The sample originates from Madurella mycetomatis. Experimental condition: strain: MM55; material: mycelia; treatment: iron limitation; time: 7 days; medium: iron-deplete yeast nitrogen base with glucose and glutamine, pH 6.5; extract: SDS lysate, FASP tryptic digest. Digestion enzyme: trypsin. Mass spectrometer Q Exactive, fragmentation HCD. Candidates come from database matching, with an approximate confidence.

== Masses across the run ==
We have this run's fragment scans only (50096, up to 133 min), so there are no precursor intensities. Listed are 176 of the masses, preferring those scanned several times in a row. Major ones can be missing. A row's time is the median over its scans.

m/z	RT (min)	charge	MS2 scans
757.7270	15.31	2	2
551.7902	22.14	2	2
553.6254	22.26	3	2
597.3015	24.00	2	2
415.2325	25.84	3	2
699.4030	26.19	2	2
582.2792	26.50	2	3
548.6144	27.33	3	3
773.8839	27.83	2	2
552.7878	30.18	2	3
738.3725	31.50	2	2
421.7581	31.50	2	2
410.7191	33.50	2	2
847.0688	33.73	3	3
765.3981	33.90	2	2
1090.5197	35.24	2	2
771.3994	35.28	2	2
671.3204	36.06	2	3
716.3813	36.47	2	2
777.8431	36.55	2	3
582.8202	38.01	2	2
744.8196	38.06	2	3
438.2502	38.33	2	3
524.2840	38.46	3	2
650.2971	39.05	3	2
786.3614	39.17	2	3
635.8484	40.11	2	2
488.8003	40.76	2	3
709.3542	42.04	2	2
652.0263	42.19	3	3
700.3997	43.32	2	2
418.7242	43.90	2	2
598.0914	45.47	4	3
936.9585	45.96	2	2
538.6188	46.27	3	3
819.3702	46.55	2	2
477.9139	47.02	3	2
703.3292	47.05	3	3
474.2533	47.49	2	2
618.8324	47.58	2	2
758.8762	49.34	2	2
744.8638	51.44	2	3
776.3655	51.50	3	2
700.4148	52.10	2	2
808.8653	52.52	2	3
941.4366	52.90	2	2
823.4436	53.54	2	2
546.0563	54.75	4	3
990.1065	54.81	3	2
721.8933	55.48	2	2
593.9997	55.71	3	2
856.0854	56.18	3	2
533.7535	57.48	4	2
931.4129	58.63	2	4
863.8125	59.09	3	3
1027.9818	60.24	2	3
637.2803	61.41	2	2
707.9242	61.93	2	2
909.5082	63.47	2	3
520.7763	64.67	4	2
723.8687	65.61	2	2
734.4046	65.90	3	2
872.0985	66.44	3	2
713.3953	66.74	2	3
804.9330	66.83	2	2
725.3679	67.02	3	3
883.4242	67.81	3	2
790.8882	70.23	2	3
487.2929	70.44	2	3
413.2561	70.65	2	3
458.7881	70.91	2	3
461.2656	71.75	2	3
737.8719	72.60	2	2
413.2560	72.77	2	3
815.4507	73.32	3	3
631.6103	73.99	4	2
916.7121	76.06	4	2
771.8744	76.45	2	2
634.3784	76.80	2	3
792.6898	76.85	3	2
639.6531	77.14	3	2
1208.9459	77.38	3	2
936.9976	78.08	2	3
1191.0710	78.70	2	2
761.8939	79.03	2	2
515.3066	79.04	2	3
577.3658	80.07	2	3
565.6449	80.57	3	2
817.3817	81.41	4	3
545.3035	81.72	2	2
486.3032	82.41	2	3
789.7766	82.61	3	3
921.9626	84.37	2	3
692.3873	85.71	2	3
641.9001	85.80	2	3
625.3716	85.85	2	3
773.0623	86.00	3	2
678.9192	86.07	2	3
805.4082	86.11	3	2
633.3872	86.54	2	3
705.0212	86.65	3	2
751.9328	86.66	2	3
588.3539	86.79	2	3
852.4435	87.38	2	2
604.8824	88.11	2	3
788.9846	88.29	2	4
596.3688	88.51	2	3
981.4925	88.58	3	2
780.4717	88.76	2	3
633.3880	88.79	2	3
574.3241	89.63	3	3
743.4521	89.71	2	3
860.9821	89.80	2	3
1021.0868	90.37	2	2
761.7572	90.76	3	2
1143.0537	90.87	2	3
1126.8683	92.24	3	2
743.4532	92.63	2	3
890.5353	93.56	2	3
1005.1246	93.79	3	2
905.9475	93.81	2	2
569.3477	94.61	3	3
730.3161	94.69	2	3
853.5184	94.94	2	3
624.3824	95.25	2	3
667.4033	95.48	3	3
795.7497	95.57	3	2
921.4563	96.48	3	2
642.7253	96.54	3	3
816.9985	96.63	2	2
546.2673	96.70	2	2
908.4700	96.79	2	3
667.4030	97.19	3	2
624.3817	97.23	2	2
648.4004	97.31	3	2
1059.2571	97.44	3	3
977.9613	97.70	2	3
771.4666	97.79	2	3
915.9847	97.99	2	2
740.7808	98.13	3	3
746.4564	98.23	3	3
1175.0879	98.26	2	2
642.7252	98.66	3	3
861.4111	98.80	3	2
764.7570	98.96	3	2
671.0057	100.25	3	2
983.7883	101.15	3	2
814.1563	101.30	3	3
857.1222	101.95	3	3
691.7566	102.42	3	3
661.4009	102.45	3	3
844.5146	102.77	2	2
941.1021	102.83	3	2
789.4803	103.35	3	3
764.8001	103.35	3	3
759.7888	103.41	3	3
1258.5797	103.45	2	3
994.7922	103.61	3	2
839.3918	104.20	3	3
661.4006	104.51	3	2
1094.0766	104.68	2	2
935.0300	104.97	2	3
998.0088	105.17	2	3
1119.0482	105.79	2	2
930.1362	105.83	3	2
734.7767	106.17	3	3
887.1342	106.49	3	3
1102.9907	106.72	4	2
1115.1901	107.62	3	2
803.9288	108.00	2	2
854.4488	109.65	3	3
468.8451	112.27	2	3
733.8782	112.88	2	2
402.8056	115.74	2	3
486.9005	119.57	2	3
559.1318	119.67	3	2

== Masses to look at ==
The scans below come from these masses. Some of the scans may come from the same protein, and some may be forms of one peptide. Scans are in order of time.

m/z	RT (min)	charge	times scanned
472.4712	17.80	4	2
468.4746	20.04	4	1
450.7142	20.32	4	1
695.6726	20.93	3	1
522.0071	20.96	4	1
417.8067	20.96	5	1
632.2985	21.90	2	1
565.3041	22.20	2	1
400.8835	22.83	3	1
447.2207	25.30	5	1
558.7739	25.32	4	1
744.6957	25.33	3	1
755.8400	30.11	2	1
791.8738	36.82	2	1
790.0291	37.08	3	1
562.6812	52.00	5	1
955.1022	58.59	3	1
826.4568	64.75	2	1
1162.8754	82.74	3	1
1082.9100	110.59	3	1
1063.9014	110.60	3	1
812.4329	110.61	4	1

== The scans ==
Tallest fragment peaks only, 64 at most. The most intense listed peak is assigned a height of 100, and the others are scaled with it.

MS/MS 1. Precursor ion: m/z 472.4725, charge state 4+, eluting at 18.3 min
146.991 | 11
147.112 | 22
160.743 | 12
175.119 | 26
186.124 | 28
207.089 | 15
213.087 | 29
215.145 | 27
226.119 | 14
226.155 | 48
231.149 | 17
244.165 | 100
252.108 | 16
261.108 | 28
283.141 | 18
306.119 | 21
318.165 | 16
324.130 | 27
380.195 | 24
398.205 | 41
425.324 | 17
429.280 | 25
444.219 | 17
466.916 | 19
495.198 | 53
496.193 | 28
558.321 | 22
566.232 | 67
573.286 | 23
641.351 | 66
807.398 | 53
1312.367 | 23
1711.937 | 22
Fragment annotation: y1 147.112; internal GK 186.124; internal PD 213.087; y4++ 215.145; y2-H2O 226.155; y2 244.165; b3-H2O 306.119; b3 324.130; y10+++ 398.205; y4 429.280; b5 495.198; b6 566.232
Proposed sequence: ADHGNAEEM(+15.99)KFPDGKPK
Reliability: very strong
Runners-up: none found

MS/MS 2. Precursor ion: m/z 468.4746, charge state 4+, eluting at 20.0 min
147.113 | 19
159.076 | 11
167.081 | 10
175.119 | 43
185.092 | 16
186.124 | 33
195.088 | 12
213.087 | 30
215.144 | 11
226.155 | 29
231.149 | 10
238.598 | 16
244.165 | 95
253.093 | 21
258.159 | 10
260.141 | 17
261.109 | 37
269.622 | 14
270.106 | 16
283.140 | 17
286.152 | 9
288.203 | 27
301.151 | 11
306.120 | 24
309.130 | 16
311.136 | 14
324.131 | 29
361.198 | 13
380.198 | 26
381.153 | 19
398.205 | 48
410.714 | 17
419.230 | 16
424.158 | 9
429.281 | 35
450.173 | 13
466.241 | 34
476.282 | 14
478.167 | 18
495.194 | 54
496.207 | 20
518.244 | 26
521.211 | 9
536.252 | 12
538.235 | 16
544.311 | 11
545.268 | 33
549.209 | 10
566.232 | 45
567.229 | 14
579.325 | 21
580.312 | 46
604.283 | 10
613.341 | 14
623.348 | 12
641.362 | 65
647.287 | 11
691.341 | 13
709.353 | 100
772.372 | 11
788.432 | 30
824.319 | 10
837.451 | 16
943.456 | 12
Compared with scan 1, the neutral mass is about 15.99 Da lighter. Shared peaks include scan 1's b3, b5, b6, y1, y2, y4 and y4++.
Fragment annotation: y1 147.113; a2 159.076; y4++ 215.144; y2-H2O 226.155; y2 244.165; internal DGK 301.151; b3-H2O 306.120; internal HGN 309.130; b3 324.131; b4 381.153; internal PDGK 398.205; internal DHGN 424.158; y4 429.281; b5-NH3 478.167; b5 495.194; internal EMKF 536.252; a6 538.235; y5 544.311; b6-NH3 549.209; b6 566.232; y6-H2O 623.348; y6 641.362; y7 788.432; b8 824.319
Proposed sequence: ADHGNAEEMKFPDGKPK
Reliability: very strong
Runners-up: none found

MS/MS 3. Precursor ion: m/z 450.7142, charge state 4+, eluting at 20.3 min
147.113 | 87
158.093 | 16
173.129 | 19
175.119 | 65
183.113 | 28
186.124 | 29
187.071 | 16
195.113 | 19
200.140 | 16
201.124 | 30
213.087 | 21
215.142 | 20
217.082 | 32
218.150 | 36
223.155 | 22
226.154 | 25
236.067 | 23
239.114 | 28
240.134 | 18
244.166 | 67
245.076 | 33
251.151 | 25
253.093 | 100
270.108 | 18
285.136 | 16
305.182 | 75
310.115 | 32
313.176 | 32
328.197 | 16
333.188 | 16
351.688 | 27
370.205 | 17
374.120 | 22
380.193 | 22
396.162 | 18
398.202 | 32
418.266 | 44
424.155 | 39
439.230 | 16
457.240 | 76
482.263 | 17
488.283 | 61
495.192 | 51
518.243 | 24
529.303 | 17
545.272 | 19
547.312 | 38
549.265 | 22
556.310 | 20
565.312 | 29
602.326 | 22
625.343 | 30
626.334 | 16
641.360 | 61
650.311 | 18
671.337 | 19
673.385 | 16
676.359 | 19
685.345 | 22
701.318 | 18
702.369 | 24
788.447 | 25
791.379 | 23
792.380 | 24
Relative to scan 2, this peptide measures about 71.04 Da lighter. The peaks in common include that scan's y1, y2, y4++ and y6. Moved by the same mass: scan 2's b3 to 253.093 (b2 here), b4 to 310.115 (b3 here), b5 to 424.155 (b4 here), b6 to 495.192 (b5 here).
Fragment annotation: y1 147.113; y4++ 215.142; y2-H2O 226.154; y2 244.166; b2 253.093; internal PDG 270.108; b3 310.115; a4 396.162; internal PDGK 398.202; b4 424.155; b5 495.192; y6 641.360
Proposed sequence: DHGNAEEMKFPDGKPK
Reliability: very strong
Runners-up: none found

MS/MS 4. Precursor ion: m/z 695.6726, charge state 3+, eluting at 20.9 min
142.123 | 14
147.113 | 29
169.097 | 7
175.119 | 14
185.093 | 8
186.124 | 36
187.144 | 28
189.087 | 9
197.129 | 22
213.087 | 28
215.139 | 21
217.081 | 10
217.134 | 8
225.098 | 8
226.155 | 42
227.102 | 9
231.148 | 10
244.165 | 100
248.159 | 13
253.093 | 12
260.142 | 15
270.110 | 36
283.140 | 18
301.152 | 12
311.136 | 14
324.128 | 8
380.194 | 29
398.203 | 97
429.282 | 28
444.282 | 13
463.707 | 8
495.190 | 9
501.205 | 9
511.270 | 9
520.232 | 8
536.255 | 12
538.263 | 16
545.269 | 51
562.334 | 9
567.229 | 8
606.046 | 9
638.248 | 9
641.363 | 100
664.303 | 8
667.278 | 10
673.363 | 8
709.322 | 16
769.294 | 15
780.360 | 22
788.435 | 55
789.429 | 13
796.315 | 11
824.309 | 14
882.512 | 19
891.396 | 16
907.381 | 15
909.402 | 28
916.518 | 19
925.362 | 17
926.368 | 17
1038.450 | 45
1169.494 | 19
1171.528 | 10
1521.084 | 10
Compared with scan 2, this peptide measures about 214.13 Da heavier. The peaks in common include scan 2's y1, y2, y4, y6 and y7. Moved by the same mass: scan 2's b3 to 538.263 (b5 here), b5 to 709.322 (b7 here), b6 to 780.360 (b8 here), b8 to 1038.450 (b10 here).
Fragment annotation: y1 147.113; internal PD-CO 185.093; internal GK 186.124; a2 187.144; b2-H2O 197.129; internal PD 213.087; b2 215.139; internal DH-CO 225.098; y2-H2O 226.155; y2 244.165; internal DH 253.093; internal MK 260.142; internal PDG 270.110; internal DGK 301.152; internal ADH 324.128; internal PDGK 398.203; y4 429.282; internal EMKF 536.255; b5 538.263; y6 641.363; b7 709.322; b8 780.360; y7 788.435; b9-H2O 891.396; b9 909.402; y8 916.518; b10 1038.450; b11 1169.494
Proposed sequence: ITADHGNAEEMKFPDGKPK
Reliability: very strong
Runners-up: none found

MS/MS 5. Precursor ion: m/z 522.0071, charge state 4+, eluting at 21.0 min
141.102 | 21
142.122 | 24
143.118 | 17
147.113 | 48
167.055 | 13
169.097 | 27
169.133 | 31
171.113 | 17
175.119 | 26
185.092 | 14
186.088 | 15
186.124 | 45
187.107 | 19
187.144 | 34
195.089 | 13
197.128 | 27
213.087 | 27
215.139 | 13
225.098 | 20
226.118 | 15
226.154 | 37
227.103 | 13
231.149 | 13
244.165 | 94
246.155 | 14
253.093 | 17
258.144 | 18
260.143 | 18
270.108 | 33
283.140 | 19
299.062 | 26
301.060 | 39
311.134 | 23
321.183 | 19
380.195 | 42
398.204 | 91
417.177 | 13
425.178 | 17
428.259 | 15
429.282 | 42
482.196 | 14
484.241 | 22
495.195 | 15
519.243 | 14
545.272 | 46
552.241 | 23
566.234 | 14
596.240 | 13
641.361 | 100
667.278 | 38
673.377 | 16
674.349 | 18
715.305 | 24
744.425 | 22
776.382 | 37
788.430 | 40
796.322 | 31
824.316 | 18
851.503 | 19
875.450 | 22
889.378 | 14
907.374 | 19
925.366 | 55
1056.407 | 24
Same neutral mass as scan 4, in a different charge state and at about the same time. Shared peaks include that scan's b2, y1, y2, y4, y6 and y7.
Fragment annotation: y1 147.113; a2 187.144; b2-H2O 197.128; b2 215.139; y2-H2O 226.154; y2 244.165; internal PDG 270.108; y6++ 321.183; internal PDGK 398.204; internal FPDG 417.177; internal TADH 425.178; y4 429.282; y6 641.361; y7 788.430
Proposed sequence: ITADHGNAEEMKFPDGKPK
Reliability: strong
Runners-up: none found

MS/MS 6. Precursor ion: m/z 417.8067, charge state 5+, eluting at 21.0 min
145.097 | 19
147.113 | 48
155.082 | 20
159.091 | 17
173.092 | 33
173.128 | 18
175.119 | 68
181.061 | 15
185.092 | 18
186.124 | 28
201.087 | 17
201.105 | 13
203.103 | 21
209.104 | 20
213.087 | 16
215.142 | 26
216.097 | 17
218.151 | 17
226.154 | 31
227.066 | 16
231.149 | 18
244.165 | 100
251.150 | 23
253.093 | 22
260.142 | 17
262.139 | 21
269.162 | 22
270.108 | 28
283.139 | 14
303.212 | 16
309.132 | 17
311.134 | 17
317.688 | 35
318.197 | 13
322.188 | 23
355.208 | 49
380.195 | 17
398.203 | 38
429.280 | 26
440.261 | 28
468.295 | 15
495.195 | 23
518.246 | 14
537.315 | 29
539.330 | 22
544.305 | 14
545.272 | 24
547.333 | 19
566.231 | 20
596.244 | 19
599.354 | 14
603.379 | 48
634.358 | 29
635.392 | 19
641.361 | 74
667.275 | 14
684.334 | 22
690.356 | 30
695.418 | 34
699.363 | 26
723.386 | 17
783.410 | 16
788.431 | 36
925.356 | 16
Same neutral mass as scan 4, at another charge and at about the same time. Recurring here: that scan's b2, y1, y2, y4, y6 and y7.
Fragment annotation: y1 147.113; b2 215.142; y2-H2O 226.154; y2 244.165; internal PDG 270.108; internal HGN 309.132; internal PDGK 398.203; y4 429.280; y5 544.305; y6 641.361; y7 788.431
Proposed sequence: ITADHGNAEEMKFPDGKPK
Reliability: strong
Runners-up: none found

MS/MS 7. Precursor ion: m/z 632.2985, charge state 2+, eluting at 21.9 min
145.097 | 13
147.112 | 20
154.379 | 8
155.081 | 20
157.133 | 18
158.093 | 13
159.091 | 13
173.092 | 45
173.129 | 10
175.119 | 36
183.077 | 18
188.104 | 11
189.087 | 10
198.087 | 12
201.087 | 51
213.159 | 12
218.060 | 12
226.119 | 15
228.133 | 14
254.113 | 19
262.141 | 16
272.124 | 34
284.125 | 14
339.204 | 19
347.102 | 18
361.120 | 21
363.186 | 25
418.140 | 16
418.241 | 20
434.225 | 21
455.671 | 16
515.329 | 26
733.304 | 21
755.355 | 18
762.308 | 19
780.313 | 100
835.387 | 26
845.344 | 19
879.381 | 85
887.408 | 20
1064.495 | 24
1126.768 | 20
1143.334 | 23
Fragment annotation: y1 147.112; a2 173.092; b2-H2O 183.077; b2 201.087; internal IV 213.159; internal GC(+57.02) 218.060; b3-H2O 254.113; y2 262.141; b3 272.124; internal GC(+57.02)E 347.102; internal C(+57.02)EA 361.120; y3 363.186; internal GC(+57.02)EA 418.140; y4 434.225; y7-H2O 762.308; y7 780.313; y8 879.381
Proposed sequence: EAAIVGC(+57.02)EATDK
Reliability: very strong
Runners-up: none found

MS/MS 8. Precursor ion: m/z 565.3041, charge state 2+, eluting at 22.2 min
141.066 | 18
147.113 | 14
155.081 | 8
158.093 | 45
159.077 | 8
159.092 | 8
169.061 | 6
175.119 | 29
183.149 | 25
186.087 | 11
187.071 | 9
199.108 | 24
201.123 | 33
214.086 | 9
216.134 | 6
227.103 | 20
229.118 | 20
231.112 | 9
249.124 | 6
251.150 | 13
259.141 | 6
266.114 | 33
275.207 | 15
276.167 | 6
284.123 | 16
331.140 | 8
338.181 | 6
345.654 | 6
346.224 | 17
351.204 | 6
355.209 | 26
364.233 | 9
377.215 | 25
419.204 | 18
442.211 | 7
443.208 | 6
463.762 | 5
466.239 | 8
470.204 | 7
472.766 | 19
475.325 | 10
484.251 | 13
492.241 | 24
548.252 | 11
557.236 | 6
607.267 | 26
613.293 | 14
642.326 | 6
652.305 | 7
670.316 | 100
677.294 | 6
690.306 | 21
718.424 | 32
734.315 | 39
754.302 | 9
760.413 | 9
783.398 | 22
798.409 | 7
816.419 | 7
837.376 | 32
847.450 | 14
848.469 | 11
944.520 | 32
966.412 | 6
Fragment annotation: y1 147.113; a2 158.093; imm W 159.092; b2-NH3 169.061; b2 186.087; b3-NH3 266.114; y2 275.207; internal PEG 284.123; internal GWS 331.140; y6-NH3++ 351.204; y8-H2O++ 463.762; internal PEGW 470.204; y8++ 472.766; y4 475.325; internal PEGWS 557.236; internal PEGWSL 670.316; y6 718.424; y8 944.520
Proposed sequence: NAPEGWSLKK
Reliability: very strong
Runners-up: none found

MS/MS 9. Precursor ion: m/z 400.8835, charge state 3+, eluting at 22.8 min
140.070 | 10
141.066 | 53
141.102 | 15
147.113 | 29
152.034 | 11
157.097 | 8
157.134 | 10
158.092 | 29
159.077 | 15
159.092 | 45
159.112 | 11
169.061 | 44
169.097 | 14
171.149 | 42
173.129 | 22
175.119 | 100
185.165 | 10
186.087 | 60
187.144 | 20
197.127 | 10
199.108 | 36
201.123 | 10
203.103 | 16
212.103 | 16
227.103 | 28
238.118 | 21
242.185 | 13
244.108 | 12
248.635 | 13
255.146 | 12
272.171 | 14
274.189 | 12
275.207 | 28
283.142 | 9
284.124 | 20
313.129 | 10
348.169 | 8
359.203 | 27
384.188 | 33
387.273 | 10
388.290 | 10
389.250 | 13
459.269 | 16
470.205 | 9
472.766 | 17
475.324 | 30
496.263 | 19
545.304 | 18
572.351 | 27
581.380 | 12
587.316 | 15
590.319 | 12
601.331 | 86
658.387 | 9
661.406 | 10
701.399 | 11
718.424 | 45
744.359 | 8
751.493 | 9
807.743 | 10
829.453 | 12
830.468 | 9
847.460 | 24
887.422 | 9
Against scan 8, this peptide measures about 71.04 Da heavier. Shared peaks include scan 8's y1, y2, y4, y6 and y8++.
Fragment annotation: y1 147.113; a2 158.092; imm W 159.092; b2-NH3 169.061; b2 186.087; y2 275.207; internal NAP 283.142; internal PEG 284.124; y3 388.290; internal PEGW 470.205; y8++ 472.766; y4 475.324; y5 661.406; y6-NH3 701.399; y6 718.424; y7-H2O 829.453; y7 847.460
Proposed sequence: ANAPEGWSLKK
Reliability: very strong
Runners-up: none found

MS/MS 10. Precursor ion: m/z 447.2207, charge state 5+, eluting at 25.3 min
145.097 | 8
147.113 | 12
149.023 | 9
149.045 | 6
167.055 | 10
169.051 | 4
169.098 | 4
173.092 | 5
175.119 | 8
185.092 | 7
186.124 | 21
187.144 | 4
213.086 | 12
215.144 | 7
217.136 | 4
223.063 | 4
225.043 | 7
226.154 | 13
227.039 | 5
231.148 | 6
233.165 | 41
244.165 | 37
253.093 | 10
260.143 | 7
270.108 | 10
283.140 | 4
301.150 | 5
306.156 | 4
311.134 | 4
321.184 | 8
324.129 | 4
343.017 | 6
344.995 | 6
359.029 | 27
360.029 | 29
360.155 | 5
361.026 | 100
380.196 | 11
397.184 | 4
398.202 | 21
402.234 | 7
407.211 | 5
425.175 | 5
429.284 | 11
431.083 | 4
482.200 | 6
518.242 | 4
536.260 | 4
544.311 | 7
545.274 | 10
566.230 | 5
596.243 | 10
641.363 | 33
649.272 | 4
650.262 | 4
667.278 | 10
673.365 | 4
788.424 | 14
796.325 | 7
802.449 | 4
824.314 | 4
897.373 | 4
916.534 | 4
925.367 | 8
Compared with scan 5, the neutral mass is about 147.07 Da heavier. The peaks in common include that scan's y1, y2, y4, y6, y6++ and y7.
Fragment annotation: y1 147.113; y4++ 215.144; y2-H2O 226.154; a2 233.165; y2 244.165; internal PDG 270.108; internal DGK 301.150; y6++ 321.184; internal ADH 324.129; internal FPD 360.155; internal PDGK 398.202; internal MKF 407.211; internal TADH 425.175; y4 429.284; y5 544.311; y6 641.363; b12-NH3++ 650.262; y7 788.424; y8 916.534
Proposed sequence: FITADHGNAEEMKFPDGKPK
Reliability: strong
Runners-up: none found

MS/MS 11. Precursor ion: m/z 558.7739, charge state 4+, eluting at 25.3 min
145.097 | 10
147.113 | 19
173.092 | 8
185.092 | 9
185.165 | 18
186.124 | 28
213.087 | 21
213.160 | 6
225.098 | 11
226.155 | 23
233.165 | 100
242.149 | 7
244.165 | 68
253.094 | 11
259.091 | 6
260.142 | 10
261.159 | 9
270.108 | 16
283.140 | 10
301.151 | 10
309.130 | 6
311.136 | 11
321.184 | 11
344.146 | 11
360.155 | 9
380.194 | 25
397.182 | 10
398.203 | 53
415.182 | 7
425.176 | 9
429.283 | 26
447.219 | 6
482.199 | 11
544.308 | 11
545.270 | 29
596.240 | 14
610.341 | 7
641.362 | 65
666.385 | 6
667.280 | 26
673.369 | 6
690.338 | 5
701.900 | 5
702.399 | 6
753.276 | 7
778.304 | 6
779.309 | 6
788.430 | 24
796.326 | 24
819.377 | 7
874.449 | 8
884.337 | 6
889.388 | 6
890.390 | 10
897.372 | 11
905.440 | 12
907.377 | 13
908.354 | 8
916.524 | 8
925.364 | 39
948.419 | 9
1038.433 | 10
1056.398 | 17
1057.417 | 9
Same neutral mass as scan 10, in a different charge state and at about the same time. Shared peaks include that scan's y1, y2, y4, y5, y6, y6++, y7 and y8.
Fragment annotation: y1 147.113; y2-H2O 226.155; a2 233.165; y2 244.165; b2 261.159; internal PDG 270.108; internal DGK 301.151; internal HGN 309.130; y6++ 321.184; internal FPD 360.155; internal PDGK 398.203; internal TADH 425.176; y4 429.283; y5 544.308; y6 641.362; y7 788.430; y8 916.524
Proposed sequence: FITADHGNAEEMKFPDGKPK
Reliability: strong
Runners-up: none found

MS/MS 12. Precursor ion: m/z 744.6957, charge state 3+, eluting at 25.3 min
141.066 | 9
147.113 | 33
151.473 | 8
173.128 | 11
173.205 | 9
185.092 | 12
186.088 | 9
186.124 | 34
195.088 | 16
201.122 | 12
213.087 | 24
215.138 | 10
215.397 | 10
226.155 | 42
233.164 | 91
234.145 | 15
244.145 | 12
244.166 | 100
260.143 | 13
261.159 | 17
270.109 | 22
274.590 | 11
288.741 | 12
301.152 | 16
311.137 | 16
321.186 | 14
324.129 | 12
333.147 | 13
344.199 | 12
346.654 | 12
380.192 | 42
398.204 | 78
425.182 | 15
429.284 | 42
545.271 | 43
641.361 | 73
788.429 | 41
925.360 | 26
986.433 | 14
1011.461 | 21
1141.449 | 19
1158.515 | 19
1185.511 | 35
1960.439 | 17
The same neutral mass as scan 11, in a different charge state and at about the same time. The peaks in common include scan 11's b2, y1, y2, y4, y6, y6++ and y7.
Fragment annotation: y1 147.113; internal PD-CO 185.092; internal NA 186.088; internal GK 186.124; internal HG 195.088; internal PD 213.087; internal IT 215.138; y2-H2O 226.155; a2 233.164; y2 244.166; internal MK 260.143; b2 261.159; internal PDG 270.109; internal DGK 301.152; y6++ 321.186; internal ADH 324.129; b3-H2O 344.199; internal PDGK 398.204; y4 429.284; y6 641.361; y7 788.429; b18-NH3++ 986.433; b11 1185.511
Proposed sequence: FITADHGNAEEMKFPDGKPK
Reliability: strong
Runners-up: none found

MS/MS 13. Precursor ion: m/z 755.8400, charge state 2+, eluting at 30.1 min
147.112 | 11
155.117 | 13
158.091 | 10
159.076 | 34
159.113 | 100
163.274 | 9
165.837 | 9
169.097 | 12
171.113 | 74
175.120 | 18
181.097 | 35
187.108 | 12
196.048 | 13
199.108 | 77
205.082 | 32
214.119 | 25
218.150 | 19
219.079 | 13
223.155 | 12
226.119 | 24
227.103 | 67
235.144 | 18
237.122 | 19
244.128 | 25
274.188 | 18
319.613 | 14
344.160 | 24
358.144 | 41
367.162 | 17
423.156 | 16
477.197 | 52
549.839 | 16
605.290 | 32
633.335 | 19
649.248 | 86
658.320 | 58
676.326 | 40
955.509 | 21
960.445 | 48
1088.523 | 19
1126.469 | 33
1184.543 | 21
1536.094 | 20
Fragment annotation: a2 159.113; b2-H2O 169.097; b2 187.108; y2 205.082; internal PEM 358.144; y4 423.156; internal PTYD 477.197; internal PTYDK 605.290; y6 649.248; internal PTYDKA 676.326; b10 1088.523; y10 1126.469
Proposed sequence: SVPTYDKAPEMSAD
Reliability: moderate
Runners-up: none found

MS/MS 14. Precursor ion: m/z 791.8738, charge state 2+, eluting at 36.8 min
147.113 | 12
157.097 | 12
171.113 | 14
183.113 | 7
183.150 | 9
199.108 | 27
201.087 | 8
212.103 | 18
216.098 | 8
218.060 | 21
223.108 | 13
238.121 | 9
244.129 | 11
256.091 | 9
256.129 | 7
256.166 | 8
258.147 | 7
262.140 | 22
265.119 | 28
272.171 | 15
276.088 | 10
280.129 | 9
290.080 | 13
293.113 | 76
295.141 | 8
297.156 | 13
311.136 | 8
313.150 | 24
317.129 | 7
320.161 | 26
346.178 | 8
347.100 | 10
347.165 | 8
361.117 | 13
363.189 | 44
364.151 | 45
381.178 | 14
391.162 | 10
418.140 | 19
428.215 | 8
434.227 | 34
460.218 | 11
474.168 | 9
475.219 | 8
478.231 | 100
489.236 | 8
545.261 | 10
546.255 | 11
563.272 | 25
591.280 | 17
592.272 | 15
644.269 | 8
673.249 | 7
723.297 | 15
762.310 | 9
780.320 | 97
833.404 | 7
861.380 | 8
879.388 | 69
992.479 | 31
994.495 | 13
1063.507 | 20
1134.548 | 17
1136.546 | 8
Against scan 7, the neutral mass is about 319.15 Da heavier. Shared peaks include that scan's y1, y2, y3, y4, y7 and y8. Moved by the same mass: that scan's b3 to 591.280 (b6 here).
Fragment annotation: y1 147.113; b2 157.097; internal EA 201.087; internal GC(+57.02) 218.060; y2-H2O 244.129; internal AAI 256.166; y2 262.140; internal YE-CO 265.119; internal C(+57.02)E 290.080; internal YE 293.113; internal VGC(+57.02) 317.129; b3 320.161; internal GC(+57.02)E 347.100; internal C(+57.02)EA 361.117; y3 363.189; internal YEA 364.151; internal GC(+57.02)EA 418.140; y4 434.227; y5-H2O 545.261; y5 563.272; b6 591.280; y6 723.297; y7-H2O 762.310; y7 780.320; y8-H2O 861.380; y8 879.388; y9 992.479; y10 1063.507; y11 1134.548
Proposed sequence: GVYEAAIVGC(+57.02)EATDK
Reliability: very strong
Runners-up: none found

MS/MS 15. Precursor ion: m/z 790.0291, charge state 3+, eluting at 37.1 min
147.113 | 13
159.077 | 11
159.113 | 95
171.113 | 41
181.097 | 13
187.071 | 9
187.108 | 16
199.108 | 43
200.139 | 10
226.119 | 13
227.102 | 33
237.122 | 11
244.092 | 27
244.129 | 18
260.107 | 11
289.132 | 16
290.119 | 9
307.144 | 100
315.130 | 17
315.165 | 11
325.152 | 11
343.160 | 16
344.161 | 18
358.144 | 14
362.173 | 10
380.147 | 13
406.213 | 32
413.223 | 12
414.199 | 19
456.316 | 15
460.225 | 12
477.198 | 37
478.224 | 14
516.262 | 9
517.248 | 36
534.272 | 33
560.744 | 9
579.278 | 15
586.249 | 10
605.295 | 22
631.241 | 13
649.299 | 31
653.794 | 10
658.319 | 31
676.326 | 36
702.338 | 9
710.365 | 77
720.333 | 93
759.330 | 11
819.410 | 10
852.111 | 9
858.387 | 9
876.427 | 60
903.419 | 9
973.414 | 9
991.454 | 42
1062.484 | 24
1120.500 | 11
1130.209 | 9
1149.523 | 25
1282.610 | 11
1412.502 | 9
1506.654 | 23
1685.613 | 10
Fragment annotation: y1 147.113; internal SA 159.077; a2 159.113; internal VA 171.113; internal PT-H2O 181.097; internal AD 187.071; b2 187.108; internal PT 199.108; internal KA 200.139; internal PE 227.102; internal DQ 244.092; internal DK 244.129; internal VC(+57.02) 260.107; y2-H2O 289.132; y2-NH3 290.119; y2 307.144; internal ADQ 315.130; internal DKA 315.165; y5++ 325.152; internal DQV 343.160; internal PTY-H2O 344.161; internal PEM 358.144; internal PTY 362.173; internal TYD 380.147; y3 406.213; internal VADQ 414.199; internal PTYD 477.198; y4-H2O 516.262; y4-NH3 517.248; y4 534.272; internal PTYDK 605.295; internal PEMSAD 631.241; y5 649.299; b12++ 653.794; internal PTYDKA 676.326; y6 720.333; y7 819.410; y8 876.427; y9 991.454; y10 1062.484; y11 1149.523; y14 1506.654
Proposed sequence: SVPTYDKAPEMSADGVADQVC(+57.02)K
Reliability: very strong
Runners-up: none found

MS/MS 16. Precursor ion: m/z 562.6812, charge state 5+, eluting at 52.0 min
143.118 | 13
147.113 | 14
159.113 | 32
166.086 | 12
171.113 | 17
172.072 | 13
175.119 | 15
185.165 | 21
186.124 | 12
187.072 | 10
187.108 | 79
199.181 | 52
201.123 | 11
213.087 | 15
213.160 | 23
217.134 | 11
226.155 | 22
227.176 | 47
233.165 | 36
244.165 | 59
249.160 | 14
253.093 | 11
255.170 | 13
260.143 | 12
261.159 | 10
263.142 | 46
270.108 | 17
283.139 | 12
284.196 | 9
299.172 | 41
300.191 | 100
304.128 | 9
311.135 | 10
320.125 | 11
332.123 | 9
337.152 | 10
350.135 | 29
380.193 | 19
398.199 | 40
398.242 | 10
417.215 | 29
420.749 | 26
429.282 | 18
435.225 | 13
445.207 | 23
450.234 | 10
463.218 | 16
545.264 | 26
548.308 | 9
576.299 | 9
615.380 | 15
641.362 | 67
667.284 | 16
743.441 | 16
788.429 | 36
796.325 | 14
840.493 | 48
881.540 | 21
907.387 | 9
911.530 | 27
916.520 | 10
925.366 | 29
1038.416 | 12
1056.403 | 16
Fragment annotation: y1 147.113; b2 187.072; y2-H2O 226.155; y2 244.165; internal PDG 270.108; b3-H2O 332.123; b3 350.135; y4 429.282; a4 435.225; b4-H2O 445.207; b4 463.218; a5 548.308; b5 576.299; y6 641.362; y7 788.429; y8 916.520
Proposed sequence: EGYILFITADHGNAEEMKFPDGKPK picked at isotope +2
Reliability: strong
Runners-up: none found

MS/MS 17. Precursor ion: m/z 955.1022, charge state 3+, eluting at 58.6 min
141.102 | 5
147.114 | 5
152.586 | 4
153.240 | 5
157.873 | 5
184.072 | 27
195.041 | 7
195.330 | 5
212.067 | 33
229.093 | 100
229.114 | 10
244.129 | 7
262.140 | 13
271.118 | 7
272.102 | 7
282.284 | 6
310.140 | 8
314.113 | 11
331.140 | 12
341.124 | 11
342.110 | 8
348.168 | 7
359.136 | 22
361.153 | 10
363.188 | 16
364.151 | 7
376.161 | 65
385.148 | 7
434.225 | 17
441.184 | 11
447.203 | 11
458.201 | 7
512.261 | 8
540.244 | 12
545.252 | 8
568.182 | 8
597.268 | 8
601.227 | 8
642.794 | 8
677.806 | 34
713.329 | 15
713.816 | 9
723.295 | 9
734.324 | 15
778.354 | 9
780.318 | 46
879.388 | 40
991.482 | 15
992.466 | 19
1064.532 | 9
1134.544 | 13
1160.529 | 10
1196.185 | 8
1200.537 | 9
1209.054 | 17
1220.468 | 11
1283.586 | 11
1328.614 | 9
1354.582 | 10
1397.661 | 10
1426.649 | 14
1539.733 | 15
Compared with scan 14, this peptide measures about 1280.55 Da heavier. Shared peaks include that scan's y2, y3, y4, y6, y7, y8, y9 and y11.
Fragment annotation: y1 147.114; b2-NH3 212.067; b2 229.093; y2-H2O 244.129; y2 262.140; internal PPD 310.140; a3 348.168; b3-NH3 359.136; y3 363.188; internal YEA 364.151; b3 376.161; y4 434.225; b4 447.203; y5-H2O 545.252; internal PPDMVG 597.268; y6 723.295; y7 780.318; y8 879.388; y9 992.466; y11 1134.544; y22++ 1160.529; y23-NH3++ 1200.537; y23++ 1209.054; y13 1426.649
Proposed sequence: NNFAPPDMVGHTGVYEAAIVGC(+57.02)EATDK
Reliability: very strong
Runners-up: none found

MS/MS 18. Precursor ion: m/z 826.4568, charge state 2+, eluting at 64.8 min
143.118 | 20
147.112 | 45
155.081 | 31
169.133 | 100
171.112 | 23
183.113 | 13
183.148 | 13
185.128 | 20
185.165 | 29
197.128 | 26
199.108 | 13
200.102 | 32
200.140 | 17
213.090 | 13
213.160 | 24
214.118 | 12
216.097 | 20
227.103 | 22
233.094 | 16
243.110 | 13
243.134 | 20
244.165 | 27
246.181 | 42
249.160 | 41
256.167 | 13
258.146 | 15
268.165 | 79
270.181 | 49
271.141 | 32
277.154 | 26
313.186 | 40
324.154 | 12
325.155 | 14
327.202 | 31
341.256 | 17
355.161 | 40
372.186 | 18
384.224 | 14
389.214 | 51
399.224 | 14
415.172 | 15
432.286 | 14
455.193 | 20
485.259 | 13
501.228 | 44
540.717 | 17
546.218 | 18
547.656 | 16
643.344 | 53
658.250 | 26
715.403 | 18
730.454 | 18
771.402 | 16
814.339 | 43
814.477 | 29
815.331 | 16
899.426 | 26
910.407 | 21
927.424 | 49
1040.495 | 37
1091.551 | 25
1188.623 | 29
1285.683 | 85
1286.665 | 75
Fragment annotation: a2 143.118; y1 147.112; b2 171.112; y2 246.181; b3 268.165; internal PPE 324.154; y3-H2O 341.256; internal GSNL 372.186; internal PPEM 455.193; y12++ 643.344; y11 1188.623; y12 1285.683
Proposed sequence: GLPVPPEMTGSNLLVK
Reliability: strong
Runners-up: none found

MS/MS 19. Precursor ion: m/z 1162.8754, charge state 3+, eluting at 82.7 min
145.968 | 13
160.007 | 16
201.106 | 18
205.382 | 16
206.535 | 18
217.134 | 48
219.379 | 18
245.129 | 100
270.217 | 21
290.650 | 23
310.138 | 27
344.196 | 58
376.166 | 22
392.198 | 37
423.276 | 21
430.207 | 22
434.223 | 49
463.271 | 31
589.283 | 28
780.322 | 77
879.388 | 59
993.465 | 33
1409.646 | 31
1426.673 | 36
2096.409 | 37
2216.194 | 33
Fragment annotation: a2 217.134; b2 245.129; internal PPD 310.138; internal PFV 344.196; b3 392.198; internal NFAP 430.207; y4 434.223; internal PFVMN 589.283; y7 780.322; y8 879.388
Proposed sequence: FPFVMNNFAPPDMVGHTGVYEAAIVGC(+57.02)EATDK picked at isotope +2
Reliability: weak
Runners-up: none found

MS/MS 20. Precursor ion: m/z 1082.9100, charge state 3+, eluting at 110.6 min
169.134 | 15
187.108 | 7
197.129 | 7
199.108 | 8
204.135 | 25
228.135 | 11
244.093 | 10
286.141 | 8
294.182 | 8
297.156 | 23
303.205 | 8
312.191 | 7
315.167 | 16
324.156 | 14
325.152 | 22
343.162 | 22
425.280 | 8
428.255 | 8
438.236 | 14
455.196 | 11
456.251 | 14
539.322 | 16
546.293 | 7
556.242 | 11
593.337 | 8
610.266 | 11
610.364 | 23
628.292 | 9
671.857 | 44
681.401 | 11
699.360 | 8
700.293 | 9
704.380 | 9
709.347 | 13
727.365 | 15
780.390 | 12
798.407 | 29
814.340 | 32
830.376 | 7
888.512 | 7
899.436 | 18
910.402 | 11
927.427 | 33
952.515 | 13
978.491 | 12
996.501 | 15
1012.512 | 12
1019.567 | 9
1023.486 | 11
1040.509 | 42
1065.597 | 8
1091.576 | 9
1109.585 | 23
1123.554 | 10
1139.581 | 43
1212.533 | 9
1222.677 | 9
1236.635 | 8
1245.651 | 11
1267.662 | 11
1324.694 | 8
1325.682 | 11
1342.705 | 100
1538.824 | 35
Fragment annotation: internal PV-CO 169.134; y2-NH3 187.108; internal PV 197.129; internal PT 199.108; y2 204.135; internal LN 228.135; b3 244.093; internal LGD 286.141; internal PVP 294.182; y3 303.205; internal PTI 312.191; a4 315.167; internal PPE 324.156; b4-H2O 325.152; b4 343.162; internal PTIL 425.280; b5-H2O 438.236; internal PPEM 455.196; b5 456.251; internal PTILN 539.322; internal PPEMT 556.242; b7 628.292; y13++ 671.857; b8-H2O 709.347; b8 727.365; b9-H2O 780.390; b9 798.407; y9 888.512; b11-H2O 978.491; b11 996.501; y10 1019.567; b12-H2O 1091.576; b12 1109.585; b13 1222.677; y12 1245.651; y13-H2O 1324.694; y13-NH3 1325.682; y13 1342.705; y15 1538.824
Proposed sequence: EGGVLGDVAPTILNAMGLPVPPEMTGSNLLVKG
Reliability: very strong
Runners-up: none found

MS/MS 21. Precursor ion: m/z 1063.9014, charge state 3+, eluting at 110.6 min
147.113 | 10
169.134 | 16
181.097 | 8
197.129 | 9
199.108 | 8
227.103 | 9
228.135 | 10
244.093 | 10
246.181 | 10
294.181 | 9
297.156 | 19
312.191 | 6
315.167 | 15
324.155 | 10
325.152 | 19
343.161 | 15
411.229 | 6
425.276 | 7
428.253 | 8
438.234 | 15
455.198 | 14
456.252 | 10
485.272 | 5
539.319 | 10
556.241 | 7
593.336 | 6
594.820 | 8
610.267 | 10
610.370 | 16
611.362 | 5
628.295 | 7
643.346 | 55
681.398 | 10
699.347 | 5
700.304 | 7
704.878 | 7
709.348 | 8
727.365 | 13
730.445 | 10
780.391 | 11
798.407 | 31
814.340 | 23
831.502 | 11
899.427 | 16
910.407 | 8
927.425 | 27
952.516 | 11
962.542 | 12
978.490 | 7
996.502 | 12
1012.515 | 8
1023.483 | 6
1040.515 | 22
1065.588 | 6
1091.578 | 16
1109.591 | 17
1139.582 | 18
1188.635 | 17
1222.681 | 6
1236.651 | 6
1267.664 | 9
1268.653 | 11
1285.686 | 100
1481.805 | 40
Relative to scan 20, the neutral mass is about 57.03 Da lighter. Shared peaks include that scan's b4, b5, b7, b8, b9, b11, b12 and b13. Moved by the same mass: that scan's y2 to 147.113 (y1 here), y3 to 246.181 (y2 here), y9 to 831.502 (y8 here), y10 to 962.542 (y9 here), y12 to 1188.635 (y11 here).
Fragment annotation: y1 147.113; internal PV-CO 169.134; internal PT-H2O 181.097; internal PV 197.129; internal PT 199.108; internal PE 227.103; internal LN 228.135; b3 244.093; y2 246.181; internal PVP 294.181; internal PTI 312.191; a4 315.167; internal PPE 324.155; b4-H2O 325.152; b4 343.161; internal PTIL 425.276; a5 428.253; b5-H2O 438.234; internal PPEM 455.198; b5 456.252; internal PTILN 539.319; internal PPEMT 556.241; y11++ 594.820; b7 628.295; y12++ 643.346; b8-H2O 709.348; b8 727.365; y7 730.445; b9-H2O 780.391; b9 798.407; y8 831.502; y9 962.542; b11-H2O 978.490; b11 996.502; y10 1091.578; b12 1109.591; y11 1188.635; b13 1222.681; y12-H2O 1267.664; y12-NH3 1268.653; y12 1285.686; y14 1481.805
Proposed sequence: EGGVLGDVAPTILNAMGLPVPPEMTGSNLLVK
Reliability: very strong
Runners-up: none found

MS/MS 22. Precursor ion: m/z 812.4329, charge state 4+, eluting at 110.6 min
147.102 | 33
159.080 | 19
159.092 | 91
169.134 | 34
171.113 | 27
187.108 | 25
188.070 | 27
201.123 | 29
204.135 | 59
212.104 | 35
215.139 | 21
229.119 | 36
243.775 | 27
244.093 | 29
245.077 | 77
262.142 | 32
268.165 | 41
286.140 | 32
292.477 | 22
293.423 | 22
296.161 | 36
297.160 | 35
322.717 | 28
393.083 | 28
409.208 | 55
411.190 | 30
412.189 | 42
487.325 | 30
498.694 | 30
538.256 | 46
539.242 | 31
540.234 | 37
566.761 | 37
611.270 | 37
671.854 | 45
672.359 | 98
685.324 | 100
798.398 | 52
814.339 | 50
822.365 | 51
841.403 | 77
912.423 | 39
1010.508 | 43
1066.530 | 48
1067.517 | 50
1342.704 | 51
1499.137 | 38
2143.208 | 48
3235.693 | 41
The same neutral mass as scan 20, at another charge and at about the same time. Recurring here: scan 20's b3, b9, y2, y13 and y13++.
Fragment annotation: y2-NH3 187.108; y2 204.135; b3 244.093; y13++ 671.854; b9 798.398; y13 1342.704
Proposed sequence: EGGVLGDVAPTILNAMGLPVPPEMTGSNLLVKG
Reliability: weak
Runners-up: none found

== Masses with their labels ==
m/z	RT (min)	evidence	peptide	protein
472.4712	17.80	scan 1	ADHGNAEEM(+15.99)KFPDGKPK	2,3-bisphosphoglycerate-independent phosphoglycerate mutase (A0A175VZ47)
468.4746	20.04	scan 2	ADHGNAEEMKFPDGKPK	2,3-bisphosphoglycerate-independent phosphoglycerate mutase (A0A175VZ47)
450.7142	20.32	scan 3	DHGNAEEMKFPDGKPK	2,3-bisphosphoglycerate-independent phosphoglycerate mutase (A0A175VZ47)
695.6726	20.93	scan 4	ITADHGNAEEMKFPDGKPK	2,3-bisphosphoglycerate-independent phosphoglycerate mutase (A0A175VZ47)
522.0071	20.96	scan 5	ITADHGNAEEMKFPDGKPK	2,3-bisphosphoglycerate-independent phosphoglycerate mutase (A0A175VZ47)
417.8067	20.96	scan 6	ITADHGNAEEMKFPDGKPK	2,3-bisphosphoglycerate-independent phosphoglycerate mutase (A0A175VZ47)
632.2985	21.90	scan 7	EAAIVGC(+57.02)EATDK	2,3-bisphosphoglycerate-independent phosphoglycerate mutase (A0A175VZ47)
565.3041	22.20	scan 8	NAPEGWSLKK	2,3-bisphosphoglycerate-independent phosphoglycerate mutase (A0A175VZ47)
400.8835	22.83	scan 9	ANAPEGWSLKK	2,3-bisphosphoglycerate-independent phosphoglycerate mutase (A0A175VZ47)
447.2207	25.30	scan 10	FITADHGNAEEMKFPDGKPK	2,3-bisphosphoglycerate-independent phosphoglycerate mutase (A0A175VZ47)
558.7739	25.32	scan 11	FITADHGNAEEMKFPDGKPK	2,3-bisphosphoglycerate-independent phosphoglycerate mutase (A0A175VZ47)
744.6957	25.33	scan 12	FITADHGNAEEMKFPDGKPK	2,3-bisphosphoglycerate-independent phosphoglycerate mutase (A0A175VZ47)
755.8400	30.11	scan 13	SVPTYDKAPEMSAD (uncertain)	2,3-bisphosphoglycerate-independent phosphoglycerate mutase (A0A175VZ47), if the peptide is right
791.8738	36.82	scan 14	GVYEAAIVGC(+57.02)EATDK	2,3-bisphosphoglycerate-independent phosphoglycerate mutase (A0A175VZ47)
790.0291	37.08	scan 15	SVPTYDKAPEMSADGVADQVC(+57.02)K	2,3-bisphosphoglycerate-independent phosphoglycerate mutase (A0A175VZ47)
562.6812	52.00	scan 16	EGYILFITADHGNAEEMKFPDGKPK picked at isotope +2	2,3-bisphosphoglycerate-independent phosphoglycerate mutase (A0A175VZ47)
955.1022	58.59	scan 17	NNFAPPDMVGHTGVYEAAIVGC(+57.02)EATDK	2,3-bisphosphoglycerate-independent phosphoglycerate mutase (A0A175VZ47)
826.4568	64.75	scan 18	GLPVPPEMTGSNLLVK	2,3-bisphosphoglycerate-independent phosphoglycerate mutase (A0A175VZ47)
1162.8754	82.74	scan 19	FPFVMNNFAPPDMVGHTGVYEAAIVGC(+57.02)EATDK picked at isotope +2 (uncertain)	2,3-bisphosphoglycerate-independent phosphoglycerate mutase (A0A175VZ47), if the peptide is right
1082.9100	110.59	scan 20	EGGVLGDVAPTILNAMGLPVPPEMTGSNLLVKG	2,3-bisphosphoglycerate-independent phosphoglycerate mutase (A0A175VZ47)
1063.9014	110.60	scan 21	EGGVLGDVAPTILNAMGLPVPPEMTGSNLLVK	2,3-bisphosphoglycerate-independent phosphoglycerate mutase (A0A175VZ47)
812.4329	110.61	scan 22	EGGVLGDVAPTILNAMGLPVPPEMTGSNLLVKG (uncertain)	2,3-bisphosphoglycerate-independent phosphoglycerate mutase (A0A175VZ47), if the peptide is right

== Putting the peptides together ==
- Scans 1, 2, 3, 4, 5, 6, 7, 8, 9, 10, 11, 12, 14, 15, 16, 17, 18, 20 and 21: 14 peptides of 2,3-bisphosphoglycerate-independent phosphoglycerate mutase (MMYC01_206046, A0A175VZ47). These scans cover residues 368-389, 401-427, 439-463 and 476-519 of its 519 residues. Scans 13, 19 and 22 may belong here too.